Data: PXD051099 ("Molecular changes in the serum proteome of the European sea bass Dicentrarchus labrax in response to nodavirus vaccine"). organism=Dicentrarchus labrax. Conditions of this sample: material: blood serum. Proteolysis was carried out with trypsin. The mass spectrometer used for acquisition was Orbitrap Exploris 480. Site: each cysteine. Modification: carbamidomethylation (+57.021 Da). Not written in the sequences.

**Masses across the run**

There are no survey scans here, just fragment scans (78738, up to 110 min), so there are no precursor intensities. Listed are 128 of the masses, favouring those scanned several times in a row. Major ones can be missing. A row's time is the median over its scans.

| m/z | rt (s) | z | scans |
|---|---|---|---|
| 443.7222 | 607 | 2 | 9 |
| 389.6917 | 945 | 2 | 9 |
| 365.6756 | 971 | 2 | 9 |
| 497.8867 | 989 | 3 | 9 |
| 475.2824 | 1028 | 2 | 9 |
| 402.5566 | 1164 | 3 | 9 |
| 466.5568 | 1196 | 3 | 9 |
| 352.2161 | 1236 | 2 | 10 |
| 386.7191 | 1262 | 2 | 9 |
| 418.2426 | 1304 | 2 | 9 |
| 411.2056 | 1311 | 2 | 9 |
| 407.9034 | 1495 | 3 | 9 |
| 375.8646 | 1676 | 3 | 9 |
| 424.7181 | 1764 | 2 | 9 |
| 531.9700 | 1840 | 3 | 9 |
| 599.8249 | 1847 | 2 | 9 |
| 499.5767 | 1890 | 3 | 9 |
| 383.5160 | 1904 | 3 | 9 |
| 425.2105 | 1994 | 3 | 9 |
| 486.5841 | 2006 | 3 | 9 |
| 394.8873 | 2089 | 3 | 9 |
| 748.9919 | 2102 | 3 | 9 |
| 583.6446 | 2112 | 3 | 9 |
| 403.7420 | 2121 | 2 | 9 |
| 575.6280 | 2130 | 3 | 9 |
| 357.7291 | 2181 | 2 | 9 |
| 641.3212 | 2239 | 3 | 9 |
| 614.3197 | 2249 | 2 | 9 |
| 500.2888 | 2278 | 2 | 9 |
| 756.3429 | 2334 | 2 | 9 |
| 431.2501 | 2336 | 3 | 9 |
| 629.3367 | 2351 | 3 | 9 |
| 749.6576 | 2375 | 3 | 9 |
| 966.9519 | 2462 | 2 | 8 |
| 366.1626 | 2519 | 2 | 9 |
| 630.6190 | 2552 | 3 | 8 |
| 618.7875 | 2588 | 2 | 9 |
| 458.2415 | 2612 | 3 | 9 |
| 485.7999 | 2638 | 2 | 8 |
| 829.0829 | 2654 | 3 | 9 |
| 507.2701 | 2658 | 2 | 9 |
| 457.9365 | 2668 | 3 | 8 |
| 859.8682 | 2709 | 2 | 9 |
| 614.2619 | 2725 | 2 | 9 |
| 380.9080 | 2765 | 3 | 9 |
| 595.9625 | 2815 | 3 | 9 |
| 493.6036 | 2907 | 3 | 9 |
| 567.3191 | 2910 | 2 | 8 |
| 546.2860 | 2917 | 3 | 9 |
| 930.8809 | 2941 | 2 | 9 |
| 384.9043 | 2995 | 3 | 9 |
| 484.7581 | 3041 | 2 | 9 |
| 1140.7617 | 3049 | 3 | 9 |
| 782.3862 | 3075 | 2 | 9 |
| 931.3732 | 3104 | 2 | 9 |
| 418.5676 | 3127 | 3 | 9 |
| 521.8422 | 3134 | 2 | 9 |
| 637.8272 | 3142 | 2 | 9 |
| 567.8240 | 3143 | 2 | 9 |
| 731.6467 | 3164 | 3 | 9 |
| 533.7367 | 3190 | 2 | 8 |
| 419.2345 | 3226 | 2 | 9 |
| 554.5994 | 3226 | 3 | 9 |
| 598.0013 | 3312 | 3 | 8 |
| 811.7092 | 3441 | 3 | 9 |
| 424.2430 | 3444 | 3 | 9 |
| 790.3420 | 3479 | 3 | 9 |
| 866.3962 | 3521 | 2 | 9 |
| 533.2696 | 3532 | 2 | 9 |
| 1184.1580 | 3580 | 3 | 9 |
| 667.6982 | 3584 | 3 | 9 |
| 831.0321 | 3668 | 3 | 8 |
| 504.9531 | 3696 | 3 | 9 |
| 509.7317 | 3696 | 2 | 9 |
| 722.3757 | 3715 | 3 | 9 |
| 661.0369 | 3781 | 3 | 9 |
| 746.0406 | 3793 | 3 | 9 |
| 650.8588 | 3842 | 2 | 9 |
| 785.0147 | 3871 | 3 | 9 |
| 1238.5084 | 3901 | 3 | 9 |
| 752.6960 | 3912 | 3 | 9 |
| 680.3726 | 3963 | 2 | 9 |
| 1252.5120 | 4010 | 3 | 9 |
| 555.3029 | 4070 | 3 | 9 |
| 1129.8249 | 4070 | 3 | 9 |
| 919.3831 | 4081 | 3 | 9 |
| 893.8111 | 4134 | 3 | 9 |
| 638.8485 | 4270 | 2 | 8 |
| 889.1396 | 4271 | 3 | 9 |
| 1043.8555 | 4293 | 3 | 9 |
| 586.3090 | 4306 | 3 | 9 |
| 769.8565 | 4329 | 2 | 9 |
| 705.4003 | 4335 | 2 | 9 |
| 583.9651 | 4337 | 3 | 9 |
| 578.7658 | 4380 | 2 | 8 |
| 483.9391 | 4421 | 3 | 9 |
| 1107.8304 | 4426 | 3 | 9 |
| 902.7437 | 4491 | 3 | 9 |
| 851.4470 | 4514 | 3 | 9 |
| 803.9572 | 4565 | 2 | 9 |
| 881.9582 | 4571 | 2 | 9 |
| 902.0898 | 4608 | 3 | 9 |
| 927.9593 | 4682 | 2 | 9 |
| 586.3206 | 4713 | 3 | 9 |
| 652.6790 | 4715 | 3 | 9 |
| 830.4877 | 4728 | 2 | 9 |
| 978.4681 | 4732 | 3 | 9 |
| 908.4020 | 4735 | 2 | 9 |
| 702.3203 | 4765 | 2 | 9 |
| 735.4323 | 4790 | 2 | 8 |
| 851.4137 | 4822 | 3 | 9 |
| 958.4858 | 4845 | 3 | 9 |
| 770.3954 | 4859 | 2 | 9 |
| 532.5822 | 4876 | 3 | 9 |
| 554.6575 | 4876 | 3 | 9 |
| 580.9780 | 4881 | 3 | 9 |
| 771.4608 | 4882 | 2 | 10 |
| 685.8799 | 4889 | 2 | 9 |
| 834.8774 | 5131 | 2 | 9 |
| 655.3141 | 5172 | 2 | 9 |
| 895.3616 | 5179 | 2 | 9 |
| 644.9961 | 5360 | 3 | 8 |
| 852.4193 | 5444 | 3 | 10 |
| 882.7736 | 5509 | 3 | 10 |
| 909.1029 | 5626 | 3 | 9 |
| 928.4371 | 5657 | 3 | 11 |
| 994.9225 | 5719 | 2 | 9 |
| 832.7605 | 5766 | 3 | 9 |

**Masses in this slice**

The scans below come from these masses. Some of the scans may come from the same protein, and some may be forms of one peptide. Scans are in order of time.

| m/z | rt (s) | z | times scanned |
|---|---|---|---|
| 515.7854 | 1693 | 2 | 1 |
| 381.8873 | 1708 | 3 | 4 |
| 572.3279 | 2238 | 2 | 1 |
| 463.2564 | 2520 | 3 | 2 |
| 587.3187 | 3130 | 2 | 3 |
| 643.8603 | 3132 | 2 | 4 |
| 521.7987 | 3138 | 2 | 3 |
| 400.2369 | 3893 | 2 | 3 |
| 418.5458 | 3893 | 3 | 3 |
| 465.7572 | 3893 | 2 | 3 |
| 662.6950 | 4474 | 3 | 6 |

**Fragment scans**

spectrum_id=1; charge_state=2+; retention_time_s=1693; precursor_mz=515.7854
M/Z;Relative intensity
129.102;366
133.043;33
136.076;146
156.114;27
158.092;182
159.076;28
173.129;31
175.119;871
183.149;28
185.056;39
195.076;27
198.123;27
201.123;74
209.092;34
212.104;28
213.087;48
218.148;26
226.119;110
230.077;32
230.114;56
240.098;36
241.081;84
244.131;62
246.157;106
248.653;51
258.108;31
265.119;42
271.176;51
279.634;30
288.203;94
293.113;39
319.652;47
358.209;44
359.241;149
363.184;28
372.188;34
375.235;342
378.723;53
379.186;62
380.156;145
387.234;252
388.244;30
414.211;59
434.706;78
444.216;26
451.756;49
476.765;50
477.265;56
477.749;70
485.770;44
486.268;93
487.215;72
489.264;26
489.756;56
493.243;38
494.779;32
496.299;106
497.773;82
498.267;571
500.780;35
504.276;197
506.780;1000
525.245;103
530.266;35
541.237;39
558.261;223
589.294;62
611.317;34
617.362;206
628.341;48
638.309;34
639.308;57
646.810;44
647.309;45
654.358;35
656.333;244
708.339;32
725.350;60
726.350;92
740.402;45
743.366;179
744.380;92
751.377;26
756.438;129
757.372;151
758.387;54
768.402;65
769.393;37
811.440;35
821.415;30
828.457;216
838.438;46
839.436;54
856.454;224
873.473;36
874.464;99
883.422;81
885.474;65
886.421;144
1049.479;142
Peptide call: QERLESLR (confidence 0.99)
Peak assignments:
ion	m/z
parent-18^2	506.78
y1	175.12
y3	375.24
y6^2	387.23
b5	656.33
b7	856.45
a7	828.46
y5	617.36
y4	504.28
y1-17	158.09
b6	743.37
y6-17	756.44
y2	288.20
y4-18	486.27
b6-17	726.35
b2-17	241.08
int SL	201.12
y7-17	885.47
y4-17^2	244.13
b6-18	725.35
b3	414.21
b5-17	639.31
a2	230.11
b7-17	839.44
y6-17^2	378.72
y2-17	271.18
y7^2	451.76
a5	628.34
b7-18	838.44
y3-17	358.21
b2-18	240.10
b6^2	372.19
b2	258.11
int SL-28	173.13
b6-18^2	363.18

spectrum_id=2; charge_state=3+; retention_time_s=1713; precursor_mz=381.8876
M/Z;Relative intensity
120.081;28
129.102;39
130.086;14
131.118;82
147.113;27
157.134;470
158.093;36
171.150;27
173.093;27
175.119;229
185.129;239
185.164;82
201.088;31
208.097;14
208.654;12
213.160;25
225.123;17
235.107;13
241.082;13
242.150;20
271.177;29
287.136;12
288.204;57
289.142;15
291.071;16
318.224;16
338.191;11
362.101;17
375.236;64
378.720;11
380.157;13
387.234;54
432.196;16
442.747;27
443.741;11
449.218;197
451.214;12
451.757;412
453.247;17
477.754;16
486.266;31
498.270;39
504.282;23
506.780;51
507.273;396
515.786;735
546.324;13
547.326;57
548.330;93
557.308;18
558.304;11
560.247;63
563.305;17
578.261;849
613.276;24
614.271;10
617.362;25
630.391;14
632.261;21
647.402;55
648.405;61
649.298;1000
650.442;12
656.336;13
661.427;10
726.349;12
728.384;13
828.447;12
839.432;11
Compared with scan 1, the neutral mass is about 113.08 Da heavier. Recurring here: scan 1's y1, y2, y3, y4, y5, y6^2 and y7^2.
Peptide call: LQERLESLR (confidence 0.99)
Peak assignments:
ion	m/z
y8^2	515.79
y7^2	451.76
y8-17^2	507.27
y1	175.12
y3	375.24
y2	288.20
y6^2	387.23
y8-18^2	506.78
y1-17	158.09
y4-18	486.27
y2-17	271.18
y7-18^2	442.75
y5	617.36
y4	504.28
b2	242.15
b2-17	225.12
y6-17^2	378.72
b7-17	839.43

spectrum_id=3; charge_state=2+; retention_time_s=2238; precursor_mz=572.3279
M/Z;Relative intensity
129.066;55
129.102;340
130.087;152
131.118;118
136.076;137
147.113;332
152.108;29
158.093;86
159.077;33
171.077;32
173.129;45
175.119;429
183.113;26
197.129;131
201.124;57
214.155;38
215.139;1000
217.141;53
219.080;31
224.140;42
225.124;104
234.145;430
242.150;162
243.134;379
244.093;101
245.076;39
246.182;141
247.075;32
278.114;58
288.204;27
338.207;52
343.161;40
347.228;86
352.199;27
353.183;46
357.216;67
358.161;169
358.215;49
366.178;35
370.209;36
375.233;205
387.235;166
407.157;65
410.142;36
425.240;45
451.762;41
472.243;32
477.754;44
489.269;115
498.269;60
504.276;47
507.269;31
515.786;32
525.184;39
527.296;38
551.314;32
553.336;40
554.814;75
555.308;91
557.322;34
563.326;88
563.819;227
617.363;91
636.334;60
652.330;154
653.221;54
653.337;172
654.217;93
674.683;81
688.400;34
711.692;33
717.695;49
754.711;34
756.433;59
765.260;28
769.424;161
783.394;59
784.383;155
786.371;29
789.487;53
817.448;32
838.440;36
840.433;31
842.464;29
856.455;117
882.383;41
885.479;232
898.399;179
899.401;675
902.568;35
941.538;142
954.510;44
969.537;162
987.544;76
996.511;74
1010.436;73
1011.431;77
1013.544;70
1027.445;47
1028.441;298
Same neutral mass as scan 2, at another charge, but 9 min later. The peaks in common include that scan's y1, y2, y3, y4, y5, y6^2, y7^2 and y8^2.
Peptide call: LQERLESLR (confidence 0.99)
Peak assignments:
ion	m/z
y1	175.12
y7-17	885.48
parent-17^2	563.82
y3	375.23
y6^2	387.24
b8	969.54
b2	242.15
b6	769.42
a8	941.54
b7	856.46
b2-17	225.12
y5	617.36
parent-18^2	563.33
y1-17	158.09
y8-17	1013.54
y6-17	756.43
y3-17	358.22
y4	504.28
b3-18	353.18
b2-18	224.14
y7^2	451.76
a2	214.16
b4	527.30
b7-18	838.44
y8^2	515.79
y8-17^2	507.27
y2	288.20

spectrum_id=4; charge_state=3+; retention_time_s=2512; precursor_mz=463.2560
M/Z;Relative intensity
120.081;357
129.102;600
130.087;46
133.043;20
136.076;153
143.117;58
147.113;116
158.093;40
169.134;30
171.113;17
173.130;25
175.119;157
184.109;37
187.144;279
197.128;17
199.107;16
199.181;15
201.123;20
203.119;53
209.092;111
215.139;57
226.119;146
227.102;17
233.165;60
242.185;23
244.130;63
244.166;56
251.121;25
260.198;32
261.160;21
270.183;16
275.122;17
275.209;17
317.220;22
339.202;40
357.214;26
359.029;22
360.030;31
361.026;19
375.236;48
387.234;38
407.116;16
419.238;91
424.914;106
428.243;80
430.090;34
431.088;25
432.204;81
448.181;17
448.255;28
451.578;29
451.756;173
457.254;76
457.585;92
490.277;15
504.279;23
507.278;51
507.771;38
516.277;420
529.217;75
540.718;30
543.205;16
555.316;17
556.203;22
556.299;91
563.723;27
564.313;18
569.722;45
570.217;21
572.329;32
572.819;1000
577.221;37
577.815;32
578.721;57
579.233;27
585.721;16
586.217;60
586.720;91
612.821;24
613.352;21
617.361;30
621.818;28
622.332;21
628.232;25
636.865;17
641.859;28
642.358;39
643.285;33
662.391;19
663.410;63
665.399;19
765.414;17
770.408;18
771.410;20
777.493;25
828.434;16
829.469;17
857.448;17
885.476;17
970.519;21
Compared with scan 3, the neutral mass is about 244.10 Da heavier. Shared peaks include that scan's y1, y3, y4, y5, y6^2 and y7^2. Moved by the same mass: that scan's b4 to 771.41 (b6 here).
Peptide call: DKLQ[+0.9840]ERLESLR (confidence 0.99)
Peak assignments:
ion	m/z
y9^2	572.82
y8^2	516.28
y7^2	451.76
y1	175.12
b2-18	226.12
y10^3	424.91
parent-17^3	457.59
parent-18^3	457.25
b2	244.13
y8-18^2	507.28
y3	375.24
y1-17	158.09
b3-18	339.20
y6^2	387.23
y8-17^2	507.77
y5	617.36
b3	357.21
y4	504.28
b6	771.41
y9-17^2	564.31
y7-17	885.48
b2-17	227.10
y10^2	636.87

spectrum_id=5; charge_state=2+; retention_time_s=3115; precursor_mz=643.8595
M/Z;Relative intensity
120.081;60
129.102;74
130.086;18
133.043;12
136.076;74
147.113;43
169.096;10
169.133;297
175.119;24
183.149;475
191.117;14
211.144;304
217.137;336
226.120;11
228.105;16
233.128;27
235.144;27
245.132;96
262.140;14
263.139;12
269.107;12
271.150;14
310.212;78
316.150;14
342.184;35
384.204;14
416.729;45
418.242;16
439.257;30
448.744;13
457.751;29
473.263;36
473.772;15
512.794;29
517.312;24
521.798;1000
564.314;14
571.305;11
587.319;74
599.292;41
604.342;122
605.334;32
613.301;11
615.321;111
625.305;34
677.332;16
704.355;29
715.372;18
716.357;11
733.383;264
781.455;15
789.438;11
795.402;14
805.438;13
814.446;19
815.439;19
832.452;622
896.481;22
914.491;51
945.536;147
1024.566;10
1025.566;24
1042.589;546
Peptide call: LMPIVESVRDK (confidence 0.99)
Peak assignments:
ion	m/z
y9^2	521.80
y7	832.45
y9	1042.59
int PI-28	183.15
a2	217.14
int PI	211.14
y6	733.38
y8	945.54
y5	604.34
b2	245.13
int PIV	310.21
y10^2	587.32
y1-18	129.10
y7^2	416.73
y1	147.11
b3	342.18
int PIVE	439.26
y9-18^2	512.79
y4	517.31
y7-18	814.45
y1-17	130.09
y6-18	715.37
y3	418.24
int VES	316.15
y2	262.14
y6-17	716.36

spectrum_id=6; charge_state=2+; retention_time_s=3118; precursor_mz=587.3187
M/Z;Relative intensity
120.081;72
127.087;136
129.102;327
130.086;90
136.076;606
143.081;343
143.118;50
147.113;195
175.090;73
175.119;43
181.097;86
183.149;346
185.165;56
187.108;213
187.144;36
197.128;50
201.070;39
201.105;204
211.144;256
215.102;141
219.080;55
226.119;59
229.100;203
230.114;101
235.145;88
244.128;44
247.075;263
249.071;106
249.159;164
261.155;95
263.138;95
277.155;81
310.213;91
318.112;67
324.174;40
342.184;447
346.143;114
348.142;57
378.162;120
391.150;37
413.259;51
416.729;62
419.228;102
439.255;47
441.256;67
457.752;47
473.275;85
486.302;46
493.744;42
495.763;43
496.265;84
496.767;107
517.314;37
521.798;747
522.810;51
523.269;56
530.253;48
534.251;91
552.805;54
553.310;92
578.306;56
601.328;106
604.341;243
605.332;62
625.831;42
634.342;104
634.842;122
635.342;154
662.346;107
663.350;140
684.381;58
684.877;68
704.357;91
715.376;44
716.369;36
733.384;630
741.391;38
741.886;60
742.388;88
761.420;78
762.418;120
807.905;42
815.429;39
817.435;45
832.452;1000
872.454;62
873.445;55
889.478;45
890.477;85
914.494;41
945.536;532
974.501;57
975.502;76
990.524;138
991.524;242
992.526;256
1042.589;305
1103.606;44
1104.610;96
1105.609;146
Against scan 5, the neutral mass is about 113.08 Da lighter. Recurring here: scan 5's y4, y5, y6, y7, y7^2, y8, y9 and y9^2. Moved by the same mass: that scan's b3 to 229.10 (b2 here).
Peptide call: MPIVESVRDK (confidence 0.99)
Peak assignments:
ion	m/z
y7	832.45
y9^2	521.80
y6	733.38
y8	945.54
b3	342.18
y1-18	129.10
y9	1042.59
y5	604.34
a2	201.11
b2	229.10
y1	147.11
int PIV	310.21
y1-17	130.09
y8^2	473.28
b4	441.26
y7^2	416.73
a4	413.26
int PIVE	439.26
y6-18	715.38
y2-18	244.13
b3-18	324.17
y7-17	815.43
y4	517.31

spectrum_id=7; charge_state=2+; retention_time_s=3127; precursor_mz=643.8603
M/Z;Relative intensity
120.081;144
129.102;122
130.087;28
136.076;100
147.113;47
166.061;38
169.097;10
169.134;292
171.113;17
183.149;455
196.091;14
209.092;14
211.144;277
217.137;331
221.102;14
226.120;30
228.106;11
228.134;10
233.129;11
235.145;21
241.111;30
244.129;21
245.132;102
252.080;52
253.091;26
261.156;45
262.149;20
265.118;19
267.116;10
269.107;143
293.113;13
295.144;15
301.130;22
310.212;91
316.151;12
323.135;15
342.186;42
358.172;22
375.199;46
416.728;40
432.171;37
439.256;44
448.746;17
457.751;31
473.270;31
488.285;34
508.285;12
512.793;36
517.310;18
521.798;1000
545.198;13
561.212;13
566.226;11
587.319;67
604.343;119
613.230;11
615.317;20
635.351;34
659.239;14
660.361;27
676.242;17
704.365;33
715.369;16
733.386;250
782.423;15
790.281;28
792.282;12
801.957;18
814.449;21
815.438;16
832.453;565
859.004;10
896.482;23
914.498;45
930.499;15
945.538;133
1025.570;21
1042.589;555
Same precursor as scan 5 and at about the same time. The peaks in common include that scan's y5, y6, y7, y7^2, y8, y9, y9^2 and y10^2.
Peptide call: LMPIVESVRDK (confidence 0.99)
Peak assignments:
ion	m/z
y9^2	521.80
y7	832.45
y9	1042.59
int PI-28	183.15
a2	217.14
int PI	211.14
y6	733.39
y8	945.54
y1-18	129.10
y5	604.34
b2	245.13
int PIV	310.21
y10^2	587.32
y1	147.11
int PIVE	439.26
b3	342.19
y7^2	416.73
y9-18^2	512.79
parent-17^2	635.35
y8^2	473.27
y1-17	130.09
y2-18	244.13
y7-18	814.45
y4	517.31
y6-18	715.37
int VES	316.15

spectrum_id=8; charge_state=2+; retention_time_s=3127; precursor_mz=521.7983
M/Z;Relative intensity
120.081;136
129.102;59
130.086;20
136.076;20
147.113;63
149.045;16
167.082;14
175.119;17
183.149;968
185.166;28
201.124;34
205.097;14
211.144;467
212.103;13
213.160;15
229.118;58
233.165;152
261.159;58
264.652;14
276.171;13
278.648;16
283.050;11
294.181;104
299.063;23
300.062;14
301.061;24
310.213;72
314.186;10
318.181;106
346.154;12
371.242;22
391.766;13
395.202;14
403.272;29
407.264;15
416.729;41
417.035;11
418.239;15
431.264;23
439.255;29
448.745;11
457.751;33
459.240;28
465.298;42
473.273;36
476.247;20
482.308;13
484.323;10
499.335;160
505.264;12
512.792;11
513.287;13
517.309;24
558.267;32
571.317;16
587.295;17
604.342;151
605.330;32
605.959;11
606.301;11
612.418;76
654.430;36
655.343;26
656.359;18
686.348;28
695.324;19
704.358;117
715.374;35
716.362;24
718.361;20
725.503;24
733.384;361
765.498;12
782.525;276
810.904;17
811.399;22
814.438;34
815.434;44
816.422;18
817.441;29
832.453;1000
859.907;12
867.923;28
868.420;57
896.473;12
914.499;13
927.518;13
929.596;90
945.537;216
Against scan 6, this peptide measures about 131.04 Da lighter. Recurring here: scan 6's y1, y4, y5, y6, y7, y7^2, y8 and y8^2. Shifted by that mass: that scan's b3 to 211.14 (b2 here), b4 to 310.21 (b3 here).
Peptide call: PIVESVRDK (confidence 0.99)
Peak assignments:
ion	m/z
y7	832.45
a2	183.15
b2	211.14
y6	733.38
y8	945.54
y5	604.34
b3	310.21
y1	147.11
y1-18	129.10
int VE	229.12
y7^2	416.73
y8^2	473.27
y6-18	715.37
int VE-28	201.12
y7-18	814.44
b4	439.26
int IV-28	185.17
y4	517.31
y6-17	716.36
y1-17	130.09
int IV	213.16
y3	418.24
y8-18	927.52
parent-17^2	513.29
parent-18^2	512.79
b8^2	448.75

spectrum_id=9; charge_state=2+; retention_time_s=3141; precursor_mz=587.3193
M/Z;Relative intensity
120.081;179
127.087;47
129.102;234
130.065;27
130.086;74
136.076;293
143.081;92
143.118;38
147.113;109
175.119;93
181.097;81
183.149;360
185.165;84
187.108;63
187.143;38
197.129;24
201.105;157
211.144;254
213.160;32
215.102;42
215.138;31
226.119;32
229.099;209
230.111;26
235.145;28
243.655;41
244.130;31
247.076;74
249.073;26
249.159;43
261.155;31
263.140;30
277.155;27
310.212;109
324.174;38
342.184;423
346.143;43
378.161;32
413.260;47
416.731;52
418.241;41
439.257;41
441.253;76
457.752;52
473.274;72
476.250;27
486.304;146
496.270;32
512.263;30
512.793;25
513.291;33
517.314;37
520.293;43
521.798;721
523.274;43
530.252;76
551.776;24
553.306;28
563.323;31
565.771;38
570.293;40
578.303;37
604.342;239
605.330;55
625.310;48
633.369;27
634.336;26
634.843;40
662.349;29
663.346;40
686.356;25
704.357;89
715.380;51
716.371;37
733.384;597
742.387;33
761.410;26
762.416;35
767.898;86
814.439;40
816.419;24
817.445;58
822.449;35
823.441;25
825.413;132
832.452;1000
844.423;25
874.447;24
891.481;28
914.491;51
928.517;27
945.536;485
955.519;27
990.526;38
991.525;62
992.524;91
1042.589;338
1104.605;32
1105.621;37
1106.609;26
Same precursor as scan 6 and at about the same time. Shared peaks include scan 6's y5, y6, y7, y7^2, y8, y8^2, y9 and y9^2.
Peptide call: MPIVESVRDK (confidence 0.99)
Peak assignments:
ion	m/z
y7	832.45
y9^2	521.80
y6	733.38
y8	945.54
b3	342.18
int PI-28	183.15
y9	1042.59
int PI	211.14
y5	604.34
y1-18	129.10
b2	229.10
a2	201.11
y1	147.11
int PIV	310.21
int IV-28	185.17
b4	441.25
y1-17	130.09
y8^2	473.27
int SV	187.11
y7^2	416.73
y6-18	715.38
a4	413.26
y3	418.24
int PIVE	439.26
b5	570.29
y7-18	814.44
b3-18	324.17
y4	517.31
int IV	213.16
y2-18	244.13
y8-17	928.52
y9-18^2	512.79

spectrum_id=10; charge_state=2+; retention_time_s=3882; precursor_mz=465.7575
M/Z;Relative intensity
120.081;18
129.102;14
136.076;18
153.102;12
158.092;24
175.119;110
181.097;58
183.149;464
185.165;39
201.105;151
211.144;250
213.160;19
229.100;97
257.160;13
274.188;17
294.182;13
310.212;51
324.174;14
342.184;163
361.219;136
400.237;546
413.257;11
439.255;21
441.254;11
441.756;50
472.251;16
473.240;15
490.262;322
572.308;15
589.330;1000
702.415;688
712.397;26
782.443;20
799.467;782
Compared with scan 6, this peptide measures about 243.12 Da lighter. Shared peaks include scan 6's b2, b3 and b4. Shifted by that mass: scan 6's y4 to 274.19 (y2 here), y5 to 361.22 (y3 here), y6 to 490.26 (y4 here), y7 to 589.33 (y5 here), y8 to 702.42 (y6 here).
Peptide call: MPIVESVR (confidence 0.99)
Peak assignments:
ion	m/z
y5	589.33
y7	799.47
y6	702.42
y7^2	400.24
int PI-28	183.15
y4	490.26
int PI	211.14
b3	342.18
a2	201.11
y3	361.22
y1	175.12
b2	229.10
int PIV	310.21
int IV-28	185.17
y1-17	158.09
int PIVE	439.26
y7-17	782.44
int IV	213.16
y2	274.19
y4-18	472.25
y5-17	572.31
y4-17	473.24
b3-18	324.17
y2-17	257.16
a4	413.26
b4	441.25

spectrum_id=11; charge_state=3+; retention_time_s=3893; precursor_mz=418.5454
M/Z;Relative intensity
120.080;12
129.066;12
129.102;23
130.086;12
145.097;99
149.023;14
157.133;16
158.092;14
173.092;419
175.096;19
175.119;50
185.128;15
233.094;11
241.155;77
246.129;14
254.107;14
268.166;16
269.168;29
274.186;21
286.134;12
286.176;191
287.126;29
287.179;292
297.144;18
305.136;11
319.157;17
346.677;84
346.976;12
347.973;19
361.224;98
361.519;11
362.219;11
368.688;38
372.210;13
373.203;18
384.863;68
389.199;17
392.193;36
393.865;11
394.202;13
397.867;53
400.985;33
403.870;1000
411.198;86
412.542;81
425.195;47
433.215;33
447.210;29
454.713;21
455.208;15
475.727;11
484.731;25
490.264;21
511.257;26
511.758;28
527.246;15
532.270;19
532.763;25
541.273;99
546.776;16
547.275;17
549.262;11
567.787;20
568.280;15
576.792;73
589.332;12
Peptide call: no reliable match

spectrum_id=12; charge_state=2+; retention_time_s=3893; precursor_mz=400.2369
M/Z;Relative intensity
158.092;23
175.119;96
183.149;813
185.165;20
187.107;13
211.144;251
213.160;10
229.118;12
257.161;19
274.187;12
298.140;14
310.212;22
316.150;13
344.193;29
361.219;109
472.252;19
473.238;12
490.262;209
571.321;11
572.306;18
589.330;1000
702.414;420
Compared with scan 10, the neutral mass is about 131.04 Da lighter. Recurring here: scan 10's y1, y2, y3, y4, y5 and y6. Shifted by that mass: scan 10's b3 to 211.14 (b2 here), b4 to 310.21 (b3 here).
Peptide call: PIVESVR (confidence 0.99)
Peak assignments:
ion	m/z
y5	589.33
a2	183.15
y6	702.41
b2	211.14
y4	490.26
y3	361.22
y1	175.12
y3-17	344.19
y1-17	158.09
b3	310.21
int IV-28	185.17
y2-17	257.16
y4-18	472.25
y5-17	572.31
int VES-18	298.14
int SV	187.11
int VES	316.15
int VE	229.12
y2	274.19
y4-17	473.24
y5-18	571.32
int IV	213.16

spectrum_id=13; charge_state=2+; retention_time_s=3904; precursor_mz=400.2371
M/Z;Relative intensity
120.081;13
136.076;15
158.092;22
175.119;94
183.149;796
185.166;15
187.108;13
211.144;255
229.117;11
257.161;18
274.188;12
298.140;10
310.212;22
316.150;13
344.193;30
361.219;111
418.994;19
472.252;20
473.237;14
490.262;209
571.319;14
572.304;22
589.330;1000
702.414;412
The same precursor as scan 12 and at about the same time. Shared peaks include that scan's b2, b3, y1, y2, y3, y4, y5 and y6.
Peptide call: PIVESVR (confidence 0.99)
Peak assignments:
ion	m/z
y5	589.33
a2	183.15
y6	702.41
b2	211.14
y4	490.26
y3	361.22
y1	175.12
y3-17	344.19
b3	310.21
y5-17	572.30
y1-17	158.09
y4-18	472.25
y2-17	257.16
y5-18	571.32
y4-17	473.24
int VES	316.15
int SV	187.11
y2	274.19
int VE	229.12
int VES-18	298.14

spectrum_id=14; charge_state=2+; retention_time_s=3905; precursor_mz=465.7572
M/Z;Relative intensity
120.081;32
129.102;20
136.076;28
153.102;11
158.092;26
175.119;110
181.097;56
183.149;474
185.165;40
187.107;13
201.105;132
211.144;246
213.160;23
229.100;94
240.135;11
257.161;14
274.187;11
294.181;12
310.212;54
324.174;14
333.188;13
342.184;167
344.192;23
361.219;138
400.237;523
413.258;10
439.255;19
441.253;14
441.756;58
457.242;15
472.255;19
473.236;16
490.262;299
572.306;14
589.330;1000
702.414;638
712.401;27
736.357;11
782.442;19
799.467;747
The same precursor as scan 10 and at about the same time. The peaks in common include that scan's y1, y2, y3, y4, y5, y6, y7 and y7^2.
Peptide call: MPIVESVR (confidence 0.99)
Peak assignments:
ion	m/z
y5	589.33
y7	799.47
y6	702.41
y7^2	400.24
int PI-28	183.15
y4	490.26
int PI	211.14
b3	342.18
y3	361.22
a2	201.11
y1	175.12
b2	229.10
int PIV	310.21
int IV-28	185.17
y1-17	158.09
y3-17	344.19
int IV	213.16
int PIVE	439.26
y7-17	782.44
y4-18	472.26
y4-17	473.24
parent-17^2	457.24
y2-17	257.16
b4	441.25
b3-18	324.17
y5-17	572.31
int SV	187.11
y2	274.19
a4	413.26

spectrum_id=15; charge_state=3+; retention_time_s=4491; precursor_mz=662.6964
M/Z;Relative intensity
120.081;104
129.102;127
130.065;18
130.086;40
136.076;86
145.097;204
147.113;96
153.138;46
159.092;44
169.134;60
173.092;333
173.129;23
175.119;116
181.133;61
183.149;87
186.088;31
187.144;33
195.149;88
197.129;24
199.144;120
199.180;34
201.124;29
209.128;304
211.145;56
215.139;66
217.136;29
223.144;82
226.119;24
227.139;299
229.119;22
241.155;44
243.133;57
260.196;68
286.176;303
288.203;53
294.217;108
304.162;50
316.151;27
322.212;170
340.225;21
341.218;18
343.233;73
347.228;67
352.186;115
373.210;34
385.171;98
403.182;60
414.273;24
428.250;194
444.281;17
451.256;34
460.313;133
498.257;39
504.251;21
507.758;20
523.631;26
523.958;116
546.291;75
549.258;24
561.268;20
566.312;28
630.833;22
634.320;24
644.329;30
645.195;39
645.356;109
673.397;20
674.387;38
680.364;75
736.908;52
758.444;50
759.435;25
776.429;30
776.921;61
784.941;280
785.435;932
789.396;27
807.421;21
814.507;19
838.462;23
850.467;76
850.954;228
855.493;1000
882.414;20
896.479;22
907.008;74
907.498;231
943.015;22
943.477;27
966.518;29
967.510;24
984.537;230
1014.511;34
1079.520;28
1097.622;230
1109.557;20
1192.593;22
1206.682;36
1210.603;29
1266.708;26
Peptide call: TALMPIVESVRDKLQ[+0.9840]ER (confidence 0.98)
Peak assignments:
ion	m/z
y13^2	785.44
b2	173.09
b3	286.18
y15^2	907.50
y14^2	850.95
a2	145.10
y1	175.12
y11^2	680.36
y4	546.29
y13-17^2	776.92
y12^2	736.91
y2	304.16
y5	674.39
y13-18^2	776.43
y9^2	566.31
int VES	316.15
y10^2	630.83
y16^2	943.02

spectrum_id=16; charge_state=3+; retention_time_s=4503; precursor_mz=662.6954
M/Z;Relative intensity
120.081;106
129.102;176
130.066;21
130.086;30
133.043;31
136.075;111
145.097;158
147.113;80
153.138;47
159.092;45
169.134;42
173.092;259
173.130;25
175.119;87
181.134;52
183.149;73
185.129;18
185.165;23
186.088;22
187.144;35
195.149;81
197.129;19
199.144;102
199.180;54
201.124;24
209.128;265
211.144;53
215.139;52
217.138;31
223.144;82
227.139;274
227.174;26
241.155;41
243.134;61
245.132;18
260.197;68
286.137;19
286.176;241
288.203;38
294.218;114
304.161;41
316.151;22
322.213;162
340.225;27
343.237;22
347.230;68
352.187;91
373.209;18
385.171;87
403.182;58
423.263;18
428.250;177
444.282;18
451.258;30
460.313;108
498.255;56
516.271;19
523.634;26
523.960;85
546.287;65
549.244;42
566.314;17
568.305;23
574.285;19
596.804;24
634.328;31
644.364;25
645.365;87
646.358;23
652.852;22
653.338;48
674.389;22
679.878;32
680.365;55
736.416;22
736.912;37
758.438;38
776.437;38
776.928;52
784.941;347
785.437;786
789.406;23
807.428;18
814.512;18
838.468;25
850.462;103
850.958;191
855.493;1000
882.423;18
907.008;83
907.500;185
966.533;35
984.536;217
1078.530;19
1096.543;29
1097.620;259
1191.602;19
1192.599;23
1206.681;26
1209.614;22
Same precursor as scan 15 and at about the same time. Recurring here: that scan's y4, y5, y9^2, y11^2, y12^2, y13^2, y14^2 and y15^2.
Peptide call: TALMPIVESVRDKLQ[+0.9840]ER (confidence 0.98)
Peak assignments:
ion	m/z
y13^2	785.44
b2	173.09
b3	286.18
y14^2	850.96
y15^2	907.50
a2	145.10
y1	175.12
y4	546.29
y11^2	680.37
y13-17^2	776.93
y2	304.16
y13-18^2	776.44
y12^2	736.91
y6	789.41
y5	674.39
int VES	316.15
y9^2	566.31

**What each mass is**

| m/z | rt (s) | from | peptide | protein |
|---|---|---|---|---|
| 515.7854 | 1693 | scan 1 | QERLESLR | Apolipoprotein A-I (A0A8P4GDQ8) |
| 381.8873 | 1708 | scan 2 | LQERLESLR | Apolipoprotein A-I (A0A8P4GDQ8) |
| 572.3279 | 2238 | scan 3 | LQERLESLR | Apolipoprotein A-I (A0A8P4GDQ8) |
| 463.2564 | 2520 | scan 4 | DKLQ[+0.9840]ERLESLR | Apolipoprotein A-I (A0A8P4GDQ8) |
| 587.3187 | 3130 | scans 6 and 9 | MPIVESVRDK | Apolipoprotein A-I (A0A8P4GDQ8) |
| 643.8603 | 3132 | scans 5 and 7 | LMPIVESVRDK | Apolipoprotein A-I (A0A8P4GDQ8) |
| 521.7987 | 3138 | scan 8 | PIVESVRDK | Apolipoprotein A-I (A0A8P4GDQ8) |
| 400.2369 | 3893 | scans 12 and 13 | PIVESVR | Apolipoprotein A-I (A0A8P4GDQ8) |
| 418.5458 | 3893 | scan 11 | unknown | - |
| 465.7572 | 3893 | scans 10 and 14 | MPIVESVR | Apolipoprotein A-I (A0A8P4GDQ8) |
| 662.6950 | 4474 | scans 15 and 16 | TALMPIVESVRDKLQ[+0.9840]ER | Apolipoprotein A-I (A0A8P4GDQ8) |

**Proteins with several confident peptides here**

- Scans 1, 2, 3, 4, 5, 6, 7, 8, 9, 10, 12, 13, 14, 15 and 16: 9 peptides of Apolipoprotein A-I (LOC127362115, A0A8P4GDQ8). These scans cover residues 181-202 of its 263 residues.